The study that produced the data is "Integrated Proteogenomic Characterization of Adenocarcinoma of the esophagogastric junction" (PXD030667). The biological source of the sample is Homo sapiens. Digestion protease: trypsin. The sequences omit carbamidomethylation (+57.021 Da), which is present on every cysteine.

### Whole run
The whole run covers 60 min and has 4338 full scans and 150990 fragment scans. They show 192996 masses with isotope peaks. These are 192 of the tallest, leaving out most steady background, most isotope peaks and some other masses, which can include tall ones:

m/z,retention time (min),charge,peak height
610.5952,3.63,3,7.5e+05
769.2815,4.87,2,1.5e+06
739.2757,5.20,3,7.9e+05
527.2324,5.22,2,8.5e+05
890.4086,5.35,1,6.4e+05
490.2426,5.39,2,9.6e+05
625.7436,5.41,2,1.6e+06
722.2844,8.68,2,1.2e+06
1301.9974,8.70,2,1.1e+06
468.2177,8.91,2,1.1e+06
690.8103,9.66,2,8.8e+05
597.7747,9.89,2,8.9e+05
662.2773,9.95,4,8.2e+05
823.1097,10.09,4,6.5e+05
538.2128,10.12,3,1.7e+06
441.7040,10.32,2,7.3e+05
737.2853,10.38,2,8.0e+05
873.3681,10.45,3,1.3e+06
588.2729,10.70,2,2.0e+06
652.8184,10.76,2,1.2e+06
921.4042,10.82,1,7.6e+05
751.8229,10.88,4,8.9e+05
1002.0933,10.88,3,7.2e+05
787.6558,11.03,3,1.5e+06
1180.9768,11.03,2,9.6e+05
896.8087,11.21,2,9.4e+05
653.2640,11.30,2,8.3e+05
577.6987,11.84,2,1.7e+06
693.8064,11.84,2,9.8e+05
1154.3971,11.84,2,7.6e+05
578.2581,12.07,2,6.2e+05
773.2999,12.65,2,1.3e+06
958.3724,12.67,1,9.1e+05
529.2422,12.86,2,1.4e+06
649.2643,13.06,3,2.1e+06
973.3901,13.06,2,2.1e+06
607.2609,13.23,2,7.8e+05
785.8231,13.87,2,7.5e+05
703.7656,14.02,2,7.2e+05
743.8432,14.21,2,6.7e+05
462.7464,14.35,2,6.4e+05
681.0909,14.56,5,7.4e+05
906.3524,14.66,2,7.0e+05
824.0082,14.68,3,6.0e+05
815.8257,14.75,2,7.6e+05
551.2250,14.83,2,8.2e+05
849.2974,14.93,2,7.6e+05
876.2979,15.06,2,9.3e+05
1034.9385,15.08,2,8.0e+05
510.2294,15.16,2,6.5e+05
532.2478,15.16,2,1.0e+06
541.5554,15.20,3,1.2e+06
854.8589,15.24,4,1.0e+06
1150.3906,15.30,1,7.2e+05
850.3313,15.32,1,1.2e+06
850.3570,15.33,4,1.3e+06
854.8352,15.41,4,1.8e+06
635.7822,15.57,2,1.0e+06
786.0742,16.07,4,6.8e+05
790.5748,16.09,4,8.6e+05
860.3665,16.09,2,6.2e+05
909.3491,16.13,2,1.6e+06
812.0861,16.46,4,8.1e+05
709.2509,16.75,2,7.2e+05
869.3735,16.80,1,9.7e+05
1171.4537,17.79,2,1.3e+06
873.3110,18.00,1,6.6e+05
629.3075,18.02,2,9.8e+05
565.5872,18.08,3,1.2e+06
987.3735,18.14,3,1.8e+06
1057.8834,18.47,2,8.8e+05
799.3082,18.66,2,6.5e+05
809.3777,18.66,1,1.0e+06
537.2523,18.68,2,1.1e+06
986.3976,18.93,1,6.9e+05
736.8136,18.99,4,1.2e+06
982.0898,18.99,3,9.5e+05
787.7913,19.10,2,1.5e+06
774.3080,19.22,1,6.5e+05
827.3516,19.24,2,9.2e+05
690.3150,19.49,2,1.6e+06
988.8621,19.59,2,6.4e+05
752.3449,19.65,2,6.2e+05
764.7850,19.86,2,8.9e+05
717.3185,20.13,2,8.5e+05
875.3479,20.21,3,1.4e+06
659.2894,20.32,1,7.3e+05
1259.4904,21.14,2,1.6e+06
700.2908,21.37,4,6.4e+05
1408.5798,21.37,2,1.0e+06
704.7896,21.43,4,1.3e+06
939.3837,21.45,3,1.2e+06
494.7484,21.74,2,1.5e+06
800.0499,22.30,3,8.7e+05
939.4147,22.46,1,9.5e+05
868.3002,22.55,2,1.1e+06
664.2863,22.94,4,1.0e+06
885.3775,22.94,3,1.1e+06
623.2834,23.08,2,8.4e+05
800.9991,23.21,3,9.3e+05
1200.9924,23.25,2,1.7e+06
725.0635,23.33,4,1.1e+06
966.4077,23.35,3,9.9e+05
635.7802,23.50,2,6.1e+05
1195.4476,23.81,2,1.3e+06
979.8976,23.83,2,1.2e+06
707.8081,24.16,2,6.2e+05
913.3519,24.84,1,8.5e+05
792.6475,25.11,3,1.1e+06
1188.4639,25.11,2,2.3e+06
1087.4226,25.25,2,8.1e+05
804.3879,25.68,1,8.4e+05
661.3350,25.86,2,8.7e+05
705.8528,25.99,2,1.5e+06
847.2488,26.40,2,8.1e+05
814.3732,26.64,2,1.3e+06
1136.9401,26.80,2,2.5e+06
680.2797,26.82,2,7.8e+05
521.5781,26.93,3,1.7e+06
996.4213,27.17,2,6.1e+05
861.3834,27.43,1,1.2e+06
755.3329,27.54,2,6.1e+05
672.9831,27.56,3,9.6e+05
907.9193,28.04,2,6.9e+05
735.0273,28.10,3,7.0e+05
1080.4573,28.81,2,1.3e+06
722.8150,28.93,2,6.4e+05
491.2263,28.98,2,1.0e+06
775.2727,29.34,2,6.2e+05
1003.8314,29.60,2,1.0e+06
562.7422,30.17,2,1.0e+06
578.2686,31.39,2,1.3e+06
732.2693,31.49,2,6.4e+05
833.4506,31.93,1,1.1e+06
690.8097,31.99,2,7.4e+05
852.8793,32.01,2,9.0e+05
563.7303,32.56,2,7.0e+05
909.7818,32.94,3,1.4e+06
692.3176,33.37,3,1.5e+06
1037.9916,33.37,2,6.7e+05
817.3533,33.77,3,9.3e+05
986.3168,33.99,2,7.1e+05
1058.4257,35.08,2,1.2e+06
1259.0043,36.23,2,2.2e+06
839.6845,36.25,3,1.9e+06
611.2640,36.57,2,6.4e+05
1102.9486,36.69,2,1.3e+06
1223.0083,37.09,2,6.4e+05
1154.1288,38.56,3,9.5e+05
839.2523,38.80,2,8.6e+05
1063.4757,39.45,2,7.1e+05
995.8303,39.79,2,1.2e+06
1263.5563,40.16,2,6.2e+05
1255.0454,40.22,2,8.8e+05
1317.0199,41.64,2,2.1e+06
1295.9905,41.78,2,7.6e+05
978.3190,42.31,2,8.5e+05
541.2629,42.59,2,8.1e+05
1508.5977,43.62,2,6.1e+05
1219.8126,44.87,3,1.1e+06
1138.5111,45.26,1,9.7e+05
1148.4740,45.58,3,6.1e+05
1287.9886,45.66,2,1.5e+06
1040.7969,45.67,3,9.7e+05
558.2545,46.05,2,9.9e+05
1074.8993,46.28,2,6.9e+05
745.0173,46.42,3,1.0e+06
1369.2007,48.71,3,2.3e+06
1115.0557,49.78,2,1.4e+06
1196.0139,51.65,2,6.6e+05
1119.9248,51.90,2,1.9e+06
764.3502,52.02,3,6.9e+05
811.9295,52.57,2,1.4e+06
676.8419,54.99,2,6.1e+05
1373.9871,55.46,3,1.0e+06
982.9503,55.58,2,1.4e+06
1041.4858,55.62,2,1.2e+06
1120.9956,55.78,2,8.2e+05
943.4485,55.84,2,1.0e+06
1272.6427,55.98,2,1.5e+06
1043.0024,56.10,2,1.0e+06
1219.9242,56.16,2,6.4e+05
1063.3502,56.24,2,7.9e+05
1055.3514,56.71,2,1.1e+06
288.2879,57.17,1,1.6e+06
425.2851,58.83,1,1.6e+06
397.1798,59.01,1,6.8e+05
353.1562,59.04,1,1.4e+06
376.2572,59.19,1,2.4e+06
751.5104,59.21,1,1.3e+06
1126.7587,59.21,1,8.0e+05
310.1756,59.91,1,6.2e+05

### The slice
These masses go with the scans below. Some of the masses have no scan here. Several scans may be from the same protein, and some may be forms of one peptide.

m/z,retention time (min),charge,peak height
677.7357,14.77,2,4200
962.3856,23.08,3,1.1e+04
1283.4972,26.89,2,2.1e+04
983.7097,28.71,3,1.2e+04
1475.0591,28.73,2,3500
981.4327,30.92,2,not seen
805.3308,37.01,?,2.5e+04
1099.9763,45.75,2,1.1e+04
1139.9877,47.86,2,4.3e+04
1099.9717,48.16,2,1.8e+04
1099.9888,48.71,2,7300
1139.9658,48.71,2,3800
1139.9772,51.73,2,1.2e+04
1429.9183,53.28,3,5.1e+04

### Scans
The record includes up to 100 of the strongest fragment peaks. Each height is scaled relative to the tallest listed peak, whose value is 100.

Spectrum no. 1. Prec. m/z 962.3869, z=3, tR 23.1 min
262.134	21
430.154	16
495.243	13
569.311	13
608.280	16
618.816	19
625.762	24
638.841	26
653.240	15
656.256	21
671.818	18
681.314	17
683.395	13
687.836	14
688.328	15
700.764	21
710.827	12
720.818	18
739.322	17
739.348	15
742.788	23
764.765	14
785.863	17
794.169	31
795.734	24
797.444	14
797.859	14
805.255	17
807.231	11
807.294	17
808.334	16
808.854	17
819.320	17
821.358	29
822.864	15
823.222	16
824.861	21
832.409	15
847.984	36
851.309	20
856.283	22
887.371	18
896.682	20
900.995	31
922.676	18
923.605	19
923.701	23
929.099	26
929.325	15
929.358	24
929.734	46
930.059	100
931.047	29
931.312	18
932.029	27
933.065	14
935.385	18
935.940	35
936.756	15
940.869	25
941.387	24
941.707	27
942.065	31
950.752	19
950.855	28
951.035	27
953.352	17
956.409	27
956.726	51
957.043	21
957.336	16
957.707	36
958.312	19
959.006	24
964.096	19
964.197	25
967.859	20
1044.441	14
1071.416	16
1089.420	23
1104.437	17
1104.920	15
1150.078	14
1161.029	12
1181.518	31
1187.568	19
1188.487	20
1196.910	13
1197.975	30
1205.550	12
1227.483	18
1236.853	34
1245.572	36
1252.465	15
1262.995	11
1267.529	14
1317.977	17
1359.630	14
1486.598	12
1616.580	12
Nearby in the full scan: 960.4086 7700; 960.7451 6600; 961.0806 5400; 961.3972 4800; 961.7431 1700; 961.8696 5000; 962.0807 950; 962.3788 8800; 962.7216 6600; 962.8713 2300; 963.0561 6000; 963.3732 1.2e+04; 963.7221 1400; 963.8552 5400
Putative peptide: LHNENAEM[Oxidation]DS[Phospho]DSSSSGTETDLHGSLR
Conf.: outside chance, 15%
Could also be: LHNENAEM[Oxidation]DSDSSSSGTET[Phospho]DLHGSLR, outside chance, 10%; LHNENAEM[Oxidation]DSDSS[Phospho]SSGTETDLHGSLR, outside chance, 10%; LHNENAEM[Oxidation]DSDS[Phospho]SSSGTETDLHGSLR, outside chance, 5%
These differ only in where the modification sits.
Source protein: Ubiquitin-conjugating enzyme E2 Z (UBE2Z, Q9H832), if the peptide is right
Assignments, taking the likeliest candidate:
- y5+, 569.31
- y13+, 1359.63
- y16++, 824.86
- b5+, 608.28
- y13-NH3++, 671.82
- y23-NH3++, 1252.47
- precursor-H3PO4+++, 929.73
- precursor-NH3+++, 956.73

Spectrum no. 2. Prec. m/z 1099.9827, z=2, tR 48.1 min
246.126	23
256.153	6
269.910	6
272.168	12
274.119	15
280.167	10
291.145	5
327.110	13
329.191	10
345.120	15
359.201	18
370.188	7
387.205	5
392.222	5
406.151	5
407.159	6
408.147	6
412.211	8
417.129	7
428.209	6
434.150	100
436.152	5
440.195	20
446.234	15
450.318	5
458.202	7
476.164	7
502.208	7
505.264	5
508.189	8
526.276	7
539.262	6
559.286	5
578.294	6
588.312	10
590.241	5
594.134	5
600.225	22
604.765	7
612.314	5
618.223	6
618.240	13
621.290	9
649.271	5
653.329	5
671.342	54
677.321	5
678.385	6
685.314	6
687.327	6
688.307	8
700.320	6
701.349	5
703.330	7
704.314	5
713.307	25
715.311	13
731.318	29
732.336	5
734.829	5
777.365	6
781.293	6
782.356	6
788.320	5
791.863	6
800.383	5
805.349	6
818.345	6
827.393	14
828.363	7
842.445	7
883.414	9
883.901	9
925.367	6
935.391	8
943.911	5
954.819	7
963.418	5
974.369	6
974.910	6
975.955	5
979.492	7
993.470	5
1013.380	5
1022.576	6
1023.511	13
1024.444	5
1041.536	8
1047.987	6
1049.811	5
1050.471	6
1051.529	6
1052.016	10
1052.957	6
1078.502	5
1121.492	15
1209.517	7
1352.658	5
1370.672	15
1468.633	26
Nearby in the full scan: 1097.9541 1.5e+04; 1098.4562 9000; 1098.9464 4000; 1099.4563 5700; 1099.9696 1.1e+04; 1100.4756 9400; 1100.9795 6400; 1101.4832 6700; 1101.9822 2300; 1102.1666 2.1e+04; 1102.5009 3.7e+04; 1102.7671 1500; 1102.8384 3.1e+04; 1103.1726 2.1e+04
Putative peptide: CICPSLPYSPVSS[Phospho]PQSSPR
Conf.: probable, 90%
Could also be: CICPSLPYSPVS[Phospho]SPQSSPR, outside chance, 5%
These differ only in where the modification sits.
Source protein: Isoform 3 of Calcium/calmodulin-dependent protein kinase kinase 2 (CAMKK2, Q96RR4-3) (or a close relative)
Assignments, taking the likeliest candidate:
- y2+, 272.17
- y3+, 359.20
- y4+, 446.23
- y6+, 671.34
- y8+, 925.37
- y9+, 1024.44
- y10+, 1121.49
- y11++, 604.77
- y13+, 1468.63
- y13++, 734.83
- y16++, 883.41
- y17++, 963.42
- b2+, 274.12
- b3+, 434.15
- b5+, 618.24
- b6+, 731.32
- b7+, 828.36
- y6-H2O+, 653.33
- y8-H3PO4+, 827.39
- y10-H3PO4+, 1023.51
- y13-H3PO4+, 1370.67
- y14-H2O++, 782.36
- b5-H2O+, 600.23
- b6-H2O+, 713.31
- a2+, 246.13
- a3+, 406.15
- a5+, 590.24
- int(CPS-H2O), 327.11
- int(CPS), 345.12
- int(ICPS), 458.20

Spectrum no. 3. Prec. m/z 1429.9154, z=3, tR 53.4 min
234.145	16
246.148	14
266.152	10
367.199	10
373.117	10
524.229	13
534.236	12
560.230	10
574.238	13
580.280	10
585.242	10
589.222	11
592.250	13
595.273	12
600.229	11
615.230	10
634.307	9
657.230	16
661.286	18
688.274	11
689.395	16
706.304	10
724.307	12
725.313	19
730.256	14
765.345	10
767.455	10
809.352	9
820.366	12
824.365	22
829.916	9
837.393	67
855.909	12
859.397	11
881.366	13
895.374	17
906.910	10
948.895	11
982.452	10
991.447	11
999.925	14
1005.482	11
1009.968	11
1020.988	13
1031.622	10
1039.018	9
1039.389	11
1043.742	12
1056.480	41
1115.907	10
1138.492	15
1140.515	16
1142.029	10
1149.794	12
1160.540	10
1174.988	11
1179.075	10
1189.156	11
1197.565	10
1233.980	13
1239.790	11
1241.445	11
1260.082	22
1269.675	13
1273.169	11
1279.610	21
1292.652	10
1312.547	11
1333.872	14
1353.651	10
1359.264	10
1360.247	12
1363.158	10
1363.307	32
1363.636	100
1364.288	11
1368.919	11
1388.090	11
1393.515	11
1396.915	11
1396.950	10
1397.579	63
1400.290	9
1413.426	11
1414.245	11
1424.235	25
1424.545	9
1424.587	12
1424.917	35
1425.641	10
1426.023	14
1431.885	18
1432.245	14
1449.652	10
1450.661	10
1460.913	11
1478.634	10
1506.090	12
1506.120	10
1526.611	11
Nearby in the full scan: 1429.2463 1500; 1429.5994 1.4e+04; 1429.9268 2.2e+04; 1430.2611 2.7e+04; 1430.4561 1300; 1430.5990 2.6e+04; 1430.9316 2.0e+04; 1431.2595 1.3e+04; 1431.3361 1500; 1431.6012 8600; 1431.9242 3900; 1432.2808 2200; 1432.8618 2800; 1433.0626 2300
Putative peptide: no peptide assigned

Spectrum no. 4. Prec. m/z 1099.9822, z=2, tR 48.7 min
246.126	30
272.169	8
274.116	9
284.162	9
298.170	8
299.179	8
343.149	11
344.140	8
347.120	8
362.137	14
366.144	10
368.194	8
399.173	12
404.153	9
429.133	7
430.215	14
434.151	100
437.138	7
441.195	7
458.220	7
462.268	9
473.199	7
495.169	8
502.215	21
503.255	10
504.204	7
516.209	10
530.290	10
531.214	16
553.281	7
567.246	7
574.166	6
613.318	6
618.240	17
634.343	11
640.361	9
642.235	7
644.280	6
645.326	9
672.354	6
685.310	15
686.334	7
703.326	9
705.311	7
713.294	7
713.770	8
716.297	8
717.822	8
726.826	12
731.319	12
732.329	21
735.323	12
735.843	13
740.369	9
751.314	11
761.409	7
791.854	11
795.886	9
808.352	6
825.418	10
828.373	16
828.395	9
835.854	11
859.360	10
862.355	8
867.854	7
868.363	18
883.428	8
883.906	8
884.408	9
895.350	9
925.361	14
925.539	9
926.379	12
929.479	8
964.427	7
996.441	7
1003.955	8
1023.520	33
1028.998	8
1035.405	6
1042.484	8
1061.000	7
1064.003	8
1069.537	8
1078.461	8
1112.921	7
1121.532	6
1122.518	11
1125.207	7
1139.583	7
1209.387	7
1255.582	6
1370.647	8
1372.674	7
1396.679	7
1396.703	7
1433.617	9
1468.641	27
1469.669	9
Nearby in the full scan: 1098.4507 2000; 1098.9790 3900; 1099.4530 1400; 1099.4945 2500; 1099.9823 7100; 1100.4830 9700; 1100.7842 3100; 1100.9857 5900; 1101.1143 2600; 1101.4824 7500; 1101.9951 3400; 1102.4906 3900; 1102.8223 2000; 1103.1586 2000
Same precursor as scan 2. A modification may sit on another residue here, which would move the fragments between the two sites. Recurring here: scan 2's b3+, b5+, b6+, b7+, y2+, y8+, y13+ and y16++.
Putative peptide: CICPSLPYSPVSSPQSS[Phospho]PR
Conf.: probable, 85%
Could also be: CICPSLPYSPVSSPQS[Phospho]SPR, outside chance, 10%
These differ only in where the modification sits.
Source protein: Isoform 3 of Calcium/calmodulin-dependent protein kinase kinase 2 (CAMKK2, Q96RR4-3) (or a close relative)
Assignments, taking the likeliest candidate:
- y2+, 272.17
- y6+, 751.31
- y8+, 925.36
- y13+, 1468.64
- y16++, 883.43
- b3+, 434.15
- b4+, 531.21
- b5+, 618.24
- b6+, 731.32
- b7+, 828.37
- b9+, 1078.46
- y7-H3PO4+, 740.37
- y9-NH3++, 504.20
- y10-H3PO4+, 1023.52
- y13-H3PO4+, 1370.65
- a2+, 246.13
- a6+, 703.33
- int(SPV), 284.16
- int(PSLPYS), 645.33

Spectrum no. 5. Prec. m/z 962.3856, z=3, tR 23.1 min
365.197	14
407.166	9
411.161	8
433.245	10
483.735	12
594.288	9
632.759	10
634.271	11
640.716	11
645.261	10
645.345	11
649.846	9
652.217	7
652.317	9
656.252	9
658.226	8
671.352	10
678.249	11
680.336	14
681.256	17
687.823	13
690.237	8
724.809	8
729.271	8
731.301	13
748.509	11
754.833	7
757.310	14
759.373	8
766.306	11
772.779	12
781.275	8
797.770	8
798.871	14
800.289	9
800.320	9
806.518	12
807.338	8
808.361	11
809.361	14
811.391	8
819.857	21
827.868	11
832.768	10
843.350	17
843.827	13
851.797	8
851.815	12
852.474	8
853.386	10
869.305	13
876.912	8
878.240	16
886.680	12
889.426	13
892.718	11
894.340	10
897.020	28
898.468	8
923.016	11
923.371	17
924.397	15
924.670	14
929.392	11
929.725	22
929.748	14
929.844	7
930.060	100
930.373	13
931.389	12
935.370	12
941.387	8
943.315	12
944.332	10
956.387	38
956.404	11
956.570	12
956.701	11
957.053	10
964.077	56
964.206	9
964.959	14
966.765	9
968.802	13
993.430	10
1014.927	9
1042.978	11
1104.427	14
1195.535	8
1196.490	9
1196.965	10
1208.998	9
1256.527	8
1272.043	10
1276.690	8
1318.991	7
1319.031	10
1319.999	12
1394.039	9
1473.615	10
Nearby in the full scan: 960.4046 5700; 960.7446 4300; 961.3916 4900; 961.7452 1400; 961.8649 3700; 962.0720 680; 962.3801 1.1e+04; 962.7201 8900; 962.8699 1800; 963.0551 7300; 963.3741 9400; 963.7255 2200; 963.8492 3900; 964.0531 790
Putative peptide: LHNENAEM[Oxidation]DSDSS[Phospho]SSGTETDLHGSLR
Conf.: outside chance, 15%
Could also be: LHNENAEM[Oxidation]DSDS[Phospho]SSSGTETDLHGSLR, outside chance, 10%; LHNENAEM[Oxidation]DSDSSSS[Phospho]GTETDLHGSLR, outside chance, 10%; LHNENAEM[Oxidation]DSDSSS[Phospho]SGTETDLHGSLR, outside chance, 5%
These differ only in where the modification sits.
Source protein: Ubiquitin-conjugating enzyme E2 Z (UBE2Z, Q9H832), if the peptide is right
Assignments, taking the likeliest candidate:
- y8+, 898.47
- y13++, 680.34
- y15++, 807.34
- b3+, 365.20
- b7+, 808.36
- y14-H2O++, 754.83
- precursor-H3PO4+++, 929.73
- precursor-H2O+++, 956.39
- precursor-NH3+++, 956.70

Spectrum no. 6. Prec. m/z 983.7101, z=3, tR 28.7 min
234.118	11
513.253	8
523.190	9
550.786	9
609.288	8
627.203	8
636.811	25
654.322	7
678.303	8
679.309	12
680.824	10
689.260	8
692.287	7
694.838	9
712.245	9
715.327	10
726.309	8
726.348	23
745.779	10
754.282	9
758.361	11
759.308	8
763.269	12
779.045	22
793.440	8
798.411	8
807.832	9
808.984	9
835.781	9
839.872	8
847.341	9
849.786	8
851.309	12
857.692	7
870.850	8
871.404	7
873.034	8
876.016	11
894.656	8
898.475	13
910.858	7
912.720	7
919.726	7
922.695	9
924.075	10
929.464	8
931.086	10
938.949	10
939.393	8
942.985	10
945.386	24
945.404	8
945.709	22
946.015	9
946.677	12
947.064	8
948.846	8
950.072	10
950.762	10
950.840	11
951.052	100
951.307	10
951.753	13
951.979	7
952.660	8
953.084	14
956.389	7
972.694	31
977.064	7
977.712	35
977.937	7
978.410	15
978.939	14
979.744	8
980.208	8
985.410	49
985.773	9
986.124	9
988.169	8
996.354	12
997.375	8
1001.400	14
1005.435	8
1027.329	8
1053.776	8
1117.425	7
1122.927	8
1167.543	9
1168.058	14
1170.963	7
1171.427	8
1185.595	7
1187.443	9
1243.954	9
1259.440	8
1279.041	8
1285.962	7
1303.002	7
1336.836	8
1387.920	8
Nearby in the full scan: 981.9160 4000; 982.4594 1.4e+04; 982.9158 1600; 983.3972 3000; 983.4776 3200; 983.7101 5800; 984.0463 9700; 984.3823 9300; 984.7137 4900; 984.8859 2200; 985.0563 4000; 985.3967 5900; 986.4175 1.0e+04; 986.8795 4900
Putative peptide: LHNENAEMDS[Phospho]DSSS[Phospho]SGTETDLHGSLR
Conf.: outside chance, 25%
Could also be: LHNENAEMDS[Phospho]DS[Phospho]SSSGTETDLHGSLR, outside chance, 15%; LHNENAEMDS[Phospho]DSS[Phospho]SSGTETDLHGSLR, outside chance, 15%; LHNENAEMDSDS[Phospho]SS[Phospho]SGTETDLHGSLR, outside chance, 10%
These differ only in where the modification sits.
Source protein: Ubiquitin-conjugating enzyme E2 Z (UBE2Z, Q9H832), if the peptide is right
Assignments, taking the likeliest candidate:
- y8+, 898.48
- y11+, 1185.60
- y12++, 636.81
- y21++, 1171.43
- y25+++, 946.02
- b6+, 679.31
- b8+, 939.39
- b12++, 712.25
- b22++, 1259.44
- y15-H3PO4++, 758.36
- precursor-H3PO4+++, 951.05
- precursor-H2O+++, 977.71

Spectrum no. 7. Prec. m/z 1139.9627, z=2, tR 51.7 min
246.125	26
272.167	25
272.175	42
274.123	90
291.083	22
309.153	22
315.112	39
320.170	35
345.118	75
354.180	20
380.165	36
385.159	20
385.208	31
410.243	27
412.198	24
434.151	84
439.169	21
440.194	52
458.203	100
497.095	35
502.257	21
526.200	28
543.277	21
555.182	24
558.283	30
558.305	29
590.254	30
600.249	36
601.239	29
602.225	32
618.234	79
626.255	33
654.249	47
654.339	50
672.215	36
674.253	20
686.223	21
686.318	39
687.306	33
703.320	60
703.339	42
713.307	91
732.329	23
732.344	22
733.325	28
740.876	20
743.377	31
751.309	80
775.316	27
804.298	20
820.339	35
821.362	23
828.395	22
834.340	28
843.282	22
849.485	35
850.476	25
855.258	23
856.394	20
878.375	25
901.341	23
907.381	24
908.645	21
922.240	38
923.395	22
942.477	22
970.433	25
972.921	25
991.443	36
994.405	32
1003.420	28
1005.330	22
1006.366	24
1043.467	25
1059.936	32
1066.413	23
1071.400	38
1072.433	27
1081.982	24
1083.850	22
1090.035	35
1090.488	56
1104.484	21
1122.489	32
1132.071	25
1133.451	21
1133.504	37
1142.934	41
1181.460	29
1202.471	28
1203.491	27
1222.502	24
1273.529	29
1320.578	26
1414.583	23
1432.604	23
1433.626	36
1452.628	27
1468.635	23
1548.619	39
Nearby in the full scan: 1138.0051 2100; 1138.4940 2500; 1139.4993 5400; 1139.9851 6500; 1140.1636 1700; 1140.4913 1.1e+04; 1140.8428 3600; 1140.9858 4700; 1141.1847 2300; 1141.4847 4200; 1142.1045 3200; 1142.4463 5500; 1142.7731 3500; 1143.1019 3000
Relative to scan 2, this peptide measures about 79.96 Da heavier. The peaks in common include scan 2's b2+, b3+, b5+ and y2+. Moved by the same mass: scan 2's y3+ to 439.17, y4+ to 526.20, y6+ to 751.31, y8+ to 1005.33, y13+ to 1548.62.
Putative peptide: CICPSLPYSPVSS[Phospho]PQSS[Phospho]PR
Conf.: probable, 85%
Could also be: CICPSLPYSPVS[Phospho]SPQSS[Phospho]PR, outside chance, 10%
These differ only in where the modification sits.
Source protein: Isoform 3 of Calcium/calmodulin-dependent protein kinase kinase 2 (CAMKK2, Q96RR4-3) (or a close relative)
Assignments, taking the likeliest candidate:
- y2+, 272.18
- y3+, 439.17
- y4+, 526.20
- y5+, 654.25
- y6+, 751.31
- y8+, 1005.33
- y10++, 601.24
- y13+, 1548.62
- y16++, 923.40
- y17++, 1003.42
- y18++, 1059.94
- b2+, 274.12
- b3+, 434.15
- b5+, 618.23
- b8+, 991.44
- y7-H3PO4+, 820.34
- y8-H3PO4+, 907.38
- y17-H2O++, 994.41
- b6-H2O+, 713.31
- a2+, 246.13
- int(ICPS), 458.20

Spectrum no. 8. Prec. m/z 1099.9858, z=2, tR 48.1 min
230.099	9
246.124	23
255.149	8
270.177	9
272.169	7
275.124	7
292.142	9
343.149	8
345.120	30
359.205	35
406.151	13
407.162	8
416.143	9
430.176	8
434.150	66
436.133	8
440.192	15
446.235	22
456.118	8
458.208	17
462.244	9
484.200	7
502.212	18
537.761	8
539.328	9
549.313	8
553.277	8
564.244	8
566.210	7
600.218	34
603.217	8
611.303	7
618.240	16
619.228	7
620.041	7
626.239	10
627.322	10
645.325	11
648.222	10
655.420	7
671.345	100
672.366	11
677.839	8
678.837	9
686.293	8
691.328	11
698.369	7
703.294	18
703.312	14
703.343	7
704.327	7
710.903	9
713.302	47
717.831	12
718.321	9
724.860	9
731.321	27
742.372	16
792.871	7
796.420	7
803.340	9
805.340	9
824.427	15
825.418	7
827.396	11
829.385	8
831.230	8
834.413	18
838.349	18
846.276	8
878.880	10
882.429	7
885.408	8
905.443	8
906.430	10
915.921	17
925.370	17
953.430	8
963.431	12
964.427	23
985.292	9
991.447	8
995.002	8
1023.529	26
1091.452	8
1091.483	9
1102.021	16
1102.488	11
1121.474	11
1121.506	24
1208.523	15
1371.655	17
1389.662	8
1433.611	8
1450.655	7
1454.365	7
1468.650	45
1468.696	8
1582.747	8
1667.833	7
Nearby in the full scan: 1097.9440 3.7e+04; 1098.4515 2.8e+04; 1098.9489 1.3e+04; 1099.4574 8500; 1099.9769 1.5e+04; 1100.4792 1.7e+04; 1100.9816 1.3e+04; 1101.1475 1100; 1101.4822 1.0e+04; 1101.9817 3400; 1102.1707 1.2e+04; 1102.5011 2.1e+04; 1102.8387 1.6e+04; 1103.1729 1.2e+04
The same precursor as scan 2 and at about the same time. The peaks in common include that scan's y2+, y3+, y4+, y6+, y8+, y10+, y13+ and y17++.
Putative peptide: CICPSLPYSPVSS[Phospho]PQSSPR
Conf.: probable, 95%
Source protein: Isoform 3 of Calcium/calmodulin-dependent protein kinase kinase 2 (CAMKK2, Q96RR4-3) (or a close relative)
Assignments:
- y2+, 272.17
- y3+, 359.21
- y4+, 446.24
- y6+, 671.35
- y7+, 838.35
- y8+, 925.37
- y10+, 1121.51
- y11+, 1208.52
- y12++, 686.29
- y13+, 1468.65
- y17++, 963.43
- b3+, 434.15
- b5+, 618.24
- b6+, 731.32
- b8+, 991.45
- y2-NH3+, 255.15
- y8-H3PO4+, 827.40
- y10-H3PO4+, 1023.53
- y13-H2O+, 1450.66
- y14-H3PO4++, 742.37
- y16-H3PO4+, 1667.83
- y16-H3PO4++, 834.41
- b3-H2O+, 416.14
- b5-H2O+, 600.22
- b6-H2O+, 713.30
- a2+, 246.12
- a3+, 406.15
- precursor-NH3++, 1091.48
- int(CPS), 345.12
- int(ICPS), 458.21
- int(PSLPYS), 645.33

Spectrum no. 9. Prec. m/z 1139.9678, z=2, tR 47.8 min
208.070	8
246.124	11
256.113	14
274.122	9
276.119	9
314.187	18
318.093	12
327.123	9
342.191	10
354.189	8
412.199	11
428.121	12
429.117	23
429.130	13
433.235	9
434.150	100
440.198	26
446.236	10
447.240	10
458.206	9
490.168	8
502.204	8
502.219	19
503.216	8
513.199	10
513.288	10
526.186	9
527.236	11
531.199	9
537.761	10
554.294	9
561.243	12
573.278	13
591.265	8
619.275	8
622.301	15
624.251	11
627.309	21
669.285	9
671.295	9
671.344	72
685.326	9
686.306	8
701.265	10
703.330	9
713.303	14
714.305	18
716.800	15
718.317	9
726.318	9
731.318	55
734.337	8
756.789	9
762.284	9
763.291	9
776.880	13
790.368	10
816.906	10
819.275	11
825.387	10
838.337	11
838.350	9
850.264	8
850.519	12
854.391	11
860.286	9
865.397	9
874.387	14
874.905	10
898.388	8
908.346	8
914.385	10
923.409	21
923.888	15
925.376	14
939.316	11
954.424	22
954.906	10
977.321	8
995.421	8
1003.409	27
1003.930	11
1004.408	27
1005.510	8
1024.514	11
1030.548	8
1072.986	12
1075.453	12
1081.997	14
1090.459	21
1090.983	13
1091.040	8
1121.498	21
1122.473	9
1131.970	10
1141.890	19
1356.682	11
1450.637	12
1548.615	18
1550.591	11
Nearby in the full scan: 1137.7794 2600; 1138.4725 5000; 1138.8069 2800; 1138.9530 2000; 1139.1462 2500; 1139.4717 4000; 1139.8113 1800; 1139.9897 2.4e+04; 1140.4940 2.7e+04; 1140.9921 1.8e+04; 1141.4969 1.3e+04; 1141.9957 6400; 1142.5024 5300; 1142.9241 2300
The same precursor as scan 7, but 4 min earlier. A modification may sit on another residue here, which would move the fragments between the two sites. Shared peaks include that scan's b2+, b3+, y13+, y16++ and y17++.
Putative peptide: CICPSLPYS[Phospho]PVSS[Phospho]PQSSPR
Conf.: probable, 95%
Source protein: Isoform 3 of Calcium/calmodulin-dependent protein kinase kinase 2 (CAMKK2, Q96RR4-3) (or a close relative)
Assignments:
- y4+, 446.24
- y6+, 671.34
- y7+, 838.35
- y8+, 925.38
- y10+, 1121.50
- y10++, 561.24
- y13+, 1548.62
- y16++, 923.41
- y17++, 1003.41
- b2+, 274.12
- b3+, 434.15
- b4+, 531.20
- b6+, 731.32
- y8-NH3+, 908.35
- y13-H3PO4+, 1450.64
- y16-H2O++, 914.39
- y17-H3PO4++, 954.42
- b2-H2O+, 256.11
- b4-H2O+, 513.20
- b6-H2O+, 713.30
- a2+, 246.12
- a6+, 703.33
- precursor-H3PO4++, 1090.98
- int(PYS[Phospho]), 428.12
- int(ICPS), 458.21

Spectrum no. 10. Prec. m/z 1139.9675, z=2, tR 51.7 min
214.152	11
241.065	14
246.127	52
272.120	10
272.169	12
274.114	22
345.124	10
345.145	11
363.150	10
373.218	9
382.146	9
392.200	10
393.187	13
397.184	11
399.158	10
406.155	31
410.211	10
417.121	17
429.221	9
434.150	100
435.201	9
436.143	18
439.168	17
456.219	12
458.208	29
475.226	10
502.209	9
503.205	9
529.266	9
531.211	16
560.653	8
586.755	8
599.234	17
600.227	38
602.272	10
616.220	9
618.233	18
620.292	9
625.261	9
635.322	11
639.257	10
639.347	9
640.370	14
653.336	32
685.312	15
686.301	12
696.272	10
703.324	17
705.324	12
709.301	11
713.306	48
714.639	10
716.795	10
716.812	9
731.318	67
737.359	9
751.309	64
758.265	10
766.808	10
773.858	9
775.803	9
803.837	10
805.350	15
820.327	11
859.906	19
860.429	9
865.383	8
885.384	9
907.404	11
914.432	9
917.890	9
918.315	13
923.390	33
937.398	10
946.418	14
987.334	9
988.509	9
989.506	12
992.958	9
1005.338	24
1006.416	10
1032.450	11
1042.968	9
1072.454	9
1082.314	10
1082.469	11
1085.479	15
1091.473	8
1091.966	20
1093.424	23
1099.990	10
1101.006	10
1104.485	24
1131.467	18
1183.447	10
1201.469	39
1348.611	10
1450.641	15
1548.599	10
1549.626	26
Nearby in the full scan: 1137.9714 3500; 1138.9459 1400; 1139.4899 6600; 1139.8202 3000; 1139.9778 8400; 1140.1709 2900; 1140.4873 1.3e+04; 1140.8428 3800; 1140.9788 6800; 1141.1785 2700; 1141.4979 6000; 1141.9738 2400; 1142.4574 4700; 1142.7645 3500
The same precursor as scan 9, but 4 min later. A modification may sit on another residue here, which would move the fragments between the two sites. Shared peaks include that scan's b3+, b6+, y13+ and y16++.
Putative peptide: CICPSLPYSPVSS[Phospho]PQSS[Phospho]PR
Conf.: probable, 95%
Source protein: Isoform 3 of Calcium/calmodulin-dependent protein kinase kinase 2 (CAMKK2, Q96RR4-3) (or a close relative)
Assignments:
- y2+, 272.17
- y3+, 439.17
- y6+, 751.31
- y7+, 918.32
- y8+, 1005.34
- y10+, 1201.47
- y13+, 1548.60
- y16++, 923.39
- b3+, 434.15
- b5+, 618.23
- b6+, 731.32
- y6-H3PO4+, 653.34
- y7-H3PO4+, 820.33
- y8-H2O+, 987.33
- y10-H2O+, 1183.45
- y13-H3PO4+, 1450.64
- b5-H2O+, 600.23
- b6-H2O+, 713.31
- a2+, 246.13
- a3+, 406.16
- a6+, 703.32

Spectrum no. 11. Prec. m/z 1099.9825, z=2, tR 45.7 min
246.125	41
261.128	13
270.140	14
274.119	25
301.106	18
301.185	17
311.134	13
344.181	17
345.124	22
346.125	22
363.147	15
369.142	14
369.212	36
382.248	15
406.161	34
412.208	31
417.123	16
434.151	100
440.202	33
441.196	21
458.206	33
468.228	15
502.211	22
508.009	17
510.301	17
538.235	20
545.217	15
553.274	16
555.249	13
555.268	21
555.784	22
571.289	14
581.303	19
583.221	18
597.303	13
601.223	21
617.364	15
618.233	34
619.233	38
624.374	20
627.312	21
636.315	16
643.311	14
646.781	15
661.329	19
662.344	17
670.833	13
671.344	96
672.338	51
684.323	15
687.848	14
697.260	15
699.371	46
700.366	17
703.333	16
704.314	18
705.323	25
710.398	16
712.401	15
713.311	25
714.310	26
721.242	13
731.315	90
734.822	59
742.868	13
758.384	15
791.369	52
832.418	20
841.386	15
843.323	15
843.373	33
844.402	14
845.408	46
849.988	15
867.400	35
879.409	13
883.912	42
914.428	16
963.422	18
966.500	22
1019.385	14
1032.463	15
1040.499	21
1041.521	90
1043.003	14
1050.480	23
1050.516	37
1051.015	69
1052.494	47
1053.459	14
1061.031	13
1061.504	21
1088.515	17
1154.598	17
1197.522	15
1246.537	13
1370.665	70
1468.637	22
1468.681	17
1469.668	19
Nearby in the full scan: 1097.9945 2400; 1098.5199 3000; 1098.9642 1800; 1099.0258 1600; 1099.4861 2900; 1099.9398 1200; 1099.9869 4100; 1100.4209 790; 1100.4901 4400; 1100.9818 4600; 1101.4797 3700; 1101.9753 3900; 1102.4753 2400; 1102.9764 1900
The same precursor as scan 2, but 2 min earlier. A modification may sit on another residue here, which would move the fragments between the two sites. Shared peaks include that scan's b2+, b3+, b5+, b6+, y6+, y13+, y13++ and y17++.
Putative peptide: CICPSLPYS[Phospho]PVSSPQSSPR
Conf.: secure, 99%
Source protein: Isoform 3 of Calcium/calmodulin-dependent protein kinase kinase 2 (CAMKK2, Q96RR4-3) (or a close relative)
Assignments:
- y6+, 671.34
- y7+, 758.38
- y8+, 845.41
- y10+, 1041.52
- y13+, 1468.64
- y13++, 734.82
- y14++, 791.37
- y17++, 963.42
- b2+, 274.12
- b3+, 434.15
- b5+, 618.23
- b6+, 731.32
- y11-H3PO4++, 555.78
- y13-H3PO4+, 1370.67
- y17-H3PO4++, 914.43
- b6-H2O+, 713.31
- a2+, 246.13
- a3+, 406.16
- int(ICPS), 458.21

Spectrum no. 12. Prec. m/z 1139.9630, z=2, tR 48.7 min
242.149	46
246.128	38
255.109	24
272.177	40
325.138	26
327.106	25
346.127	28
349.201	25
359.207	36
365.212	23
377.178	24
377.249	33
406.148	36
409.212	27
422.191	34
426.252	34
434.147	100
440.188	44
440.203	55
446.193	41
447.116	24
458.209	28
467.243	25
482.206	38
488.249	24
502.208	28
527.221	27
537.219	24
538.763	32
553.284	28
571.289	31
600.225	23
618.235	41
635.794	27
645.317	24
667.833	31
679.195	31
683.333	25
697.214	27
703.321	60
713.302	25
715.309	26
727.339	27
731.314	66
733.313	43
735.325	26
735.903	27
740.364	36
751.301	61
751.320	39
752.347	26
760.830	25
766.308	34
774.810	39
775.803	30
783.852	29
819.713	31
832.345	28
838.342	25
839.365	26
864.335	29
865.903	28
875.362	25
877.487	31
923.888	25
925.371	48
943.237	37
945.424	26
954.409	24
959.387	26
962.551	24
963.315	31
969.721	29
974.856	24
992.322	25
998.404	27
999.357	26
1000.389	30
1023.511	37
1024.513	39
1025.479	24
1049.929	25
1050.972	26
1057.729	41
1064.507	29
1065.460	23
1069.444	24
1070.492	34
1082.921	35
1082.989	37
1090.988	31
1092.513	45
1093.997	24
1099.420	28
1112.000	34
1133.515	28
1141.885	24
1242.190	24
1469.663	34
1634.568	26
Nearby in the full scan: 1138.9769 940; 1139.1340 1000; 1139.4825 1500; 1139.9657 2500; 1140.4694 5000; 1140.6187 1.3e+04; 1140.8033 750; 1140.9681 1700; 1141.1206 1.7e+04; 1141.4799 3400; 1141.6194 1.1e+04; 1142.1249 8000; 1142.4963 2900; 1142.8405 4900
Same precursor as scan 7, but 3 min earlier. A modification may sit on another residue here, which would move the fragments between the two sites. Shared peaks include that scan's b3+, b5+, y2+ and y6+.
Putative peptide: CICPSLPYS[Phospho]PVSSPQSS[Phospho]PR
Conf.: uncertain, 60%
Could also be: CICPSLPYS[Phospho]PVSSPQS[Phospho]SPR, outside chance, 30%
These differ only in where the modification sits.
Source protein: Isoform 3 of Calcium/calmodulin-dependent protein kinase kinase 2 (CAMKK2, Q96RR4-3) (or a close relative)
Assignments, taking the likeliest candidate:
- y2+, 272.18
- y6+, 751.32
- y7+, 838.34
- y8+, 925.37
- y13++, 774.81
- b3+, 434.15
- b5+, 618.24
- b6+, 731.31
- y6-H2O+, 733.31
- y7-H3PO4+, 740.36
- y10-H3PO4+, 1023.51
- y13-NH3++, 766.31
- y17-H3PO4++, 954.41
- b5-H2O+, 600.23
- b6-H2O+, 713.30
- a2+, 246.13
- a6+, 703.32
- precursor-H3PO4++, 1090.99
- y10-H3PO4+ 13C, 1024.51

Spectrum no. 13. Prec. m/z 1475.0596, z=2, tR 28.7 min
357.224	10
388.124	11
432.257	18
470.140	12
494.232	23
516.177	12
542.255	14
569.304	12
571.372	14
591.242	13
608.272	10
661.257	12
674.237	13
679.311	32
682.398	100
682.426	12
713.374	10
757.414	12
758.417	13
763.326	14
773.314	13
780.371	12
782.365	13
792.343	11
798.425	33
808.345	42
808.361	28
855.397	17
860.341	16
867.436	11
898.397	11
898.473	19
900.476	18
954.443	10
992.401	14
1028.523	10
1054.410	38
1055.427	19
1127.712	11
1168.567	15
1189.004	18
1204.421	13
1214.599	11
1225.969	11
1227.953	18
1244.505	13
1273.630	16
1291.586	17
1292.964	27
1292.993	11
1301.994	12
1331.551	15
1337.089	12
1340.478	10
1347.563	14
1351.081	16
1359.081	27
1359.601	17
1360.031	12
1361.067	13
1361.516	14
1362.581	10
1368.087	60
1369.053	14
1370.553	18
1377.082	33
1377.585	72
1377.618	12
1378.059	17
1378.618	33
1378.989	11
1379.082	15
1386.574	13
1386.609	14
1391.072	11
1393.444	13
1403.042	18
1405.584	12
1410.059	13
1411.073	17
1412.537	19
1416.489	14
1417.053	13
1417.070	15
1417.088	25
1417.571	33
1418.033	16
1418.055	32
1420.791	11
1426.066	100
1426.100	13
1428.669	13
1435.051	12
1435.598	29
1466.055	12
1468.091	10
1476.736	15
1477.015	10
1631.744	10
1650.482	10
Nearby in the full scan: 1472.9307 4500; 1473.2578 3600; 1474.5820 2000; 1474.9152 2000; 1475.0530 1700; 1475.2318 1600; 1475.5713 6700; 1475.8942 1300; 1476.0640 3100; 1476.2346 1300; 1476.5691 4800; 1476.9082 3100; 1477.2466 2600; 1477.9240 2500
Putative peptide: LHNENAEMDSDS[Phospho]SSS[Phospho]GTETDLHGSLR
Conf.: outside chance, 15%
Could also be: LHNENAEMDS[Phospho]DSSSS[Phospho]GTETDLHGSLR, outside chance, 15%; LHNENAEMDSDS[Phospho]SS[Phospho]SGTETDLHGSLR, outside chance, 10%; LHNENAEMDS[Phospho]DSSS[Phospho]SGTETDLHGSLR, outside chance, 10%
These differ only in where the modification sits.
Source protein: Ubiquitin-conjugating enzyme E2 Z (UBE2Z, Q9H832), if the peptide is right
Assignments, taking the likeliest candidate:
- y4+, 432.26
- y5+, 569.30
- y6+, 682.40
- y8+, 898.47
- y23++, 1292.96
- b4+, 494.23
- b5+, 608.27
- b6+, 679.31
- b7+, 808.36
- b9+, 1054.41
- y3-H2O+, 357.22
- y11-NH3+, 1168.57
- y14-H3PO4+, 1428.67
- b5-NH3+, 591.24
- b13-H3PO4+, 1412.54
- b25-H2O++, 1378.99
- precursor-H3PO4++, 1426.07
- precursor-H2O++, 1466.06

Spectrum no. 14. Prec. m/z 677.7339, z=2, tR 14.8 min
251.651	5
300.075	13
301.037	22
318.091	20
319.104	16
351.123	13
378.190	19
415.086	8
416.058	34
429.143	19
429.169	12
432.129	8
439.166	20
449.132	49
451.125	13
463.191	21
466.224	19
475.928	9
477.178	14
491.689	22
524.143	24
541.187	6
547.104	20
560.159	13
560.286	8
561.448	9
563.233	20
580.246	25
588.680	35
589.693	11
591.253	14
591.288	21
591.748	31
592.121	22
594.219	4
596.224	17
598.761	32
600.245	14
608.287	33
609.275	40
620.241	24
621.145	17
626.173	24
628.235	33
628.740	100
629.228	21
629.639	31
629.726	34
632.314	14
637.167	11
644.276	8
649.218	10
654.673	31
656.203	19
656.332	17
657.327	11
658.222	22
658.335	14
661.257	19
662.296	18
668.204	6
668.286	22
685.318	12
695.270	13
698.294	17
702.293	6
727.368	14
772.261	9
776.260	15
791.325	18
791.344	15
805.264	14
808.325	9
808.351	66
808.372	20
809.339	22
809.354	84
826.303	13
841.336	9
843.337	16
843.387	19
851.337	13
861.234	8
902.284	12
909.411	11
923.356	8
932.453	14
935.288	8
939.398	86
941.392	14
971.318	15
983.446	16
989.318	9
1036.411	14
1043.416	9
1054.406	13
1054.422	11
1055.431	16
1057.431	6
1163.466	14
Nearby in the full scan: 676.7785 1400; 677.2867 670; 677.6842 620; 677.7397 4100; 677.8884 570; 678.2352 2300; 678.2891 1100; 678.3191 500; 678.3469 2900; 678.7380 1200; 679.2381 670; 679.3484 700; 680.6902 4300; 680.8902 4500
Putative peptide: LHNENAEMDS[Phospho]D
Conf.: secure, 98%
Source protein: Ubiquitin-conjugating enzyme E2 Z (UBE2Z, Q9H832)
Assignments:
- y2+, 301.04
- y4+, 547.10
- y7+, 861.23
- b5+, 608.29
- b7+, 808.35
- b8+, 939.40
- b9+, 1054.42
- y3-H3PO4+, 318.09
- y4-H3PO4+, 449.13
- y6-H3PO4+, 649.22
- b5-NH3+, 591.25
- b6-NH3+, 662.30
- b7-NH3+, 791.33
- b9-H2O+, 1036.41
- precursor-H3PO4++, 628.74
- int(NENA), 429.17

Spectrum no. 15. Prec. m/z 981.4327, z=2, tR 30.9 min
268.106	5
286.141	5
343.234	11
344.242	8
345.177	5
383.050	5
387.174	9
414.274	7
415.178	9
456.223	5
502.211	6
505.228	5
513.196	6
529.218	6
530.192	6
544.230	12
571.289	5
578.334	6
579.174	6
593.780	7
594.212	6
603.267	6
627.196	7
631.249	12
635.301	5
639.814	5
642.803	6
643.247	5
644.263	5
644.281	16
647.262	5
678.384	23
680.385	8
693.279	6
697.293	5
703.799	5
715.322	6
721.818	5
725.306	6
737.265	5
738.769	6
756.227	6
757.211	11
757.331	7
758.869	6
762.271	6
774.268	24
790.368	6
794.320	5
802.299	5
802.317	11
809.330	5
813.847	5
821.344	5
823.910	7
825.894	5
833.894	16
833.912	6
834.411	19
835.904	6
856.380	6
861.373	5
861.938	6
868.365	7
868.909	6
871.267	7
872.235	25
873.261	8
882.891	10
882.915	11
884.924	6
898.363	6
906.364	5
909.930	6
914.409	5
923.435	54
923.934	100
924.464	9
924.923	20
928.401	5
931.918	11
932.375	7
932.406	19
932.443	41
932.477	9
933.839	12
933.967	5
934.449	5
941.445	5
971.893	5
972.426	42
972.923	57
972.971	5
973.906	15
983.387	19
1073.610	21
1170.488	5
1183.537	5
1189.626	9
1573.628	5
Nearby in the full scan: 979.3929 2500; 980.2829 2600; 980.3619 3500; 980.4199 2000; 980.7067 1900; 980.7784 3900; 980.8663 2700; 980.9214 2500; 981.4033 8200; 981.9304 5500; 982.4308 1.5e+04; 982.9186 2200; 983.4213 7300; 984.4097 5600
Putative peptide: AVDEEEEAVEERRNMR
Conf.: uncertain, 40%
Source protein: DNA polymerase theta (POLQ, O75417), if the peptide is right
Assignments:
- b3+, 286.14
- b5+, 544.23
- b7+, 802.32
- b9+, 972.43

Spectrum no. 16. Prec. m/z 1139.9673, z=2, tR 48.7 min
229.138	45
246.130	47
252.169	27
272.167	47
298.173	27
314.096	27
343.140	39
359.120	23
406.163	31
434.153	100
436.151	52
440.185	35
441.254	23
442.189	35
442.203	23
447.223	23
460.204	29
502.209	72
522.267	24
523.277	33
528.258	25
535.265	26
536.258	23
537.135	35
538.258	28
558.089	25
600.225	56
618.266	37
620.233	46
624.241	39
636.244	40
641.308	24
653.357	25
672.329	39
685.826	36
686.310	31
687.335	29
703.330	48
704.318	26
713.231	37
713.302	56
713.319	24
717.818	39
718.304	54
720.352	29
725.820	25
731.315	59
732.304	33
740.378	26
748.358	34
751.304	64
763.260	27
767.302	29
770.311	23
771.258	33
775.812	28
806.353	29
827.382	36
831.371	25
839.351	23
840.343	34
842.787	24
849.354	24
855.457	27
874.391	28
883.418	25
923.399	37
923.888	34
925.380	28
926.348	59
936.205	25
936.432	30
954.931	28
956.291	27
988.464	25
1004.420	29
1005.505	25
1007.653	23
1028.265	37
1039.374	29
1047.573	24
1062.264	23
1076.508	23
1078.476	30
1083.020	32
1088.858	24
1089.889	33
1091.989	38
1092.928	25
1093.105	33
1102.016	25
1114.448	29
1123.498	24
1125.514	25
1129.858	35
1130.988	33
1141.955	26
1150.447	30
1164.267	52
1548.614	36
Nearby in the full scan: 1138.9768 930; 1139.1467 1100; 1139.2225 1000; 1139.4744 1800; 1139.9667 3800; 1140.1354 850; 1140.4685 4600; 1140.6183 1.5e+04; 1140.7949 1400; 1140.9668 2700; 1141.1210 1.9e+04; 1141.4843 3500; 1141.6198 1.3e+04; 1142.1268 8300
Same precursor as scan 10, but 3 min earlier. A modification may sit on another residue here, which would move the fragments between the two sites. The peaks in common include scan 10's b3+, b6+, y2+, y6+, y13+ and y16++.
Putative peptide: CICPSLPYS[Phospho]PVSSPQSS[Phospho]PR
Conf.: uncertain, 55%
Could also be: CICPSLPY[Phospho]SPVSSPQSS[Phospho]PR, outside chance, 10%; CICPSLPYSPVSS[Phospho]PQSS[Phospho]PR, outside chance, 10%; CICPSLPYSPVS[Phospho]SPQSS[Phospho]PR, outside chance, 5%
These differ only in where the modification sits.
Source protein: Isoform 3 of Calcium/calmodulin-dependent protein kinase kinase 2 (CAMKK2, Q96RR4-3) (or a close relative)
Assignments, taking the likeliest candidate:
- y2+, 272.17
- y6+, 751.30
- y8+, 925.38
- y13+, 1548.61
- y16++, 923.40
- b3+, 434.15
- b6+, 731.32
- y5-H2O+, 636.24
- y7-H3PO4+, 740.38
- y13-H3PO4++, 725.82
- y16-H3PO4++, 874.39
- b5-H2O+, 600.23
- b6-H2O+, 713.32
- a2+, 246.13
- a3+, 406.16
- a6+, 703.33

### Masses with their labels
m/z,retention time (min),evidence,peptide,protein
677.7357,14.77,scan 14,LHNENAEMDS[Phospho]D,UBE2Z
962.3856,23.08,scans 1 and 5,LHNENAEM[Oxidation]DSDSS[Phospho]SSGTETDLHGSLR (only a guess),"UBE2Z, if the peptide is right"
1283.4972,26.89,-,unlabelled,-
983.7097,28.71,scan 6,LHNENAEMDS[Phospho]DSSS[Phospho]SGTETDLHGSLR (only a guess),"UBE2Z, if the peptide is right"
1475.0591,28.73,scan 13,LHNENAEMDSDS[Phospho]SSS[Phospho]GTETDLHGSLR (only a guess),"UBE2Z, if the peptide is right"
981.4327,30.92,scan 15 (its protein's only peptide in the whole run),AVDEEEEAVEERRNMR (only a guess),"POLQ, if the peptide is right (rests on one peptide)"
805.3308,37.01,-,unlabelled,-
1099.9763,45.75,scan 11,CICPSLPYS[Phospho]PVSSPQSSPR,CAMKK2 (or a close relative)
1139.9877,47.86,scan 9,CICPSLPYS[Phospho]PVSS[Phospho]PQSSPR,CAMKK2 (or a close relative)
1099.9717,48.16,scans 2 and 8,CICPSLPYSPVSS[Phospho]PQSSPR,CAMKK2 (or a close relative)
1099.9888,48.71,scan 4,CICPSLPYSPVSSPQSS[Phospho]PR (site uncertain),CAMKK2 (or a close relative)
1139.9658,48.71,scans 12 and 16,CICPSLPYS[Phospho]PVSSPQSS[Phospho]PR (site uncertain),CAMKK2 (or a close relative)
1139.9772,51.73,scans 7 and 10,CICPSLPYSPVSS[Phospho]PQSS[Phospho]PR,CAMKK2 (or a close relative)
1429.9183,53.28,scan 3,unlabelled,-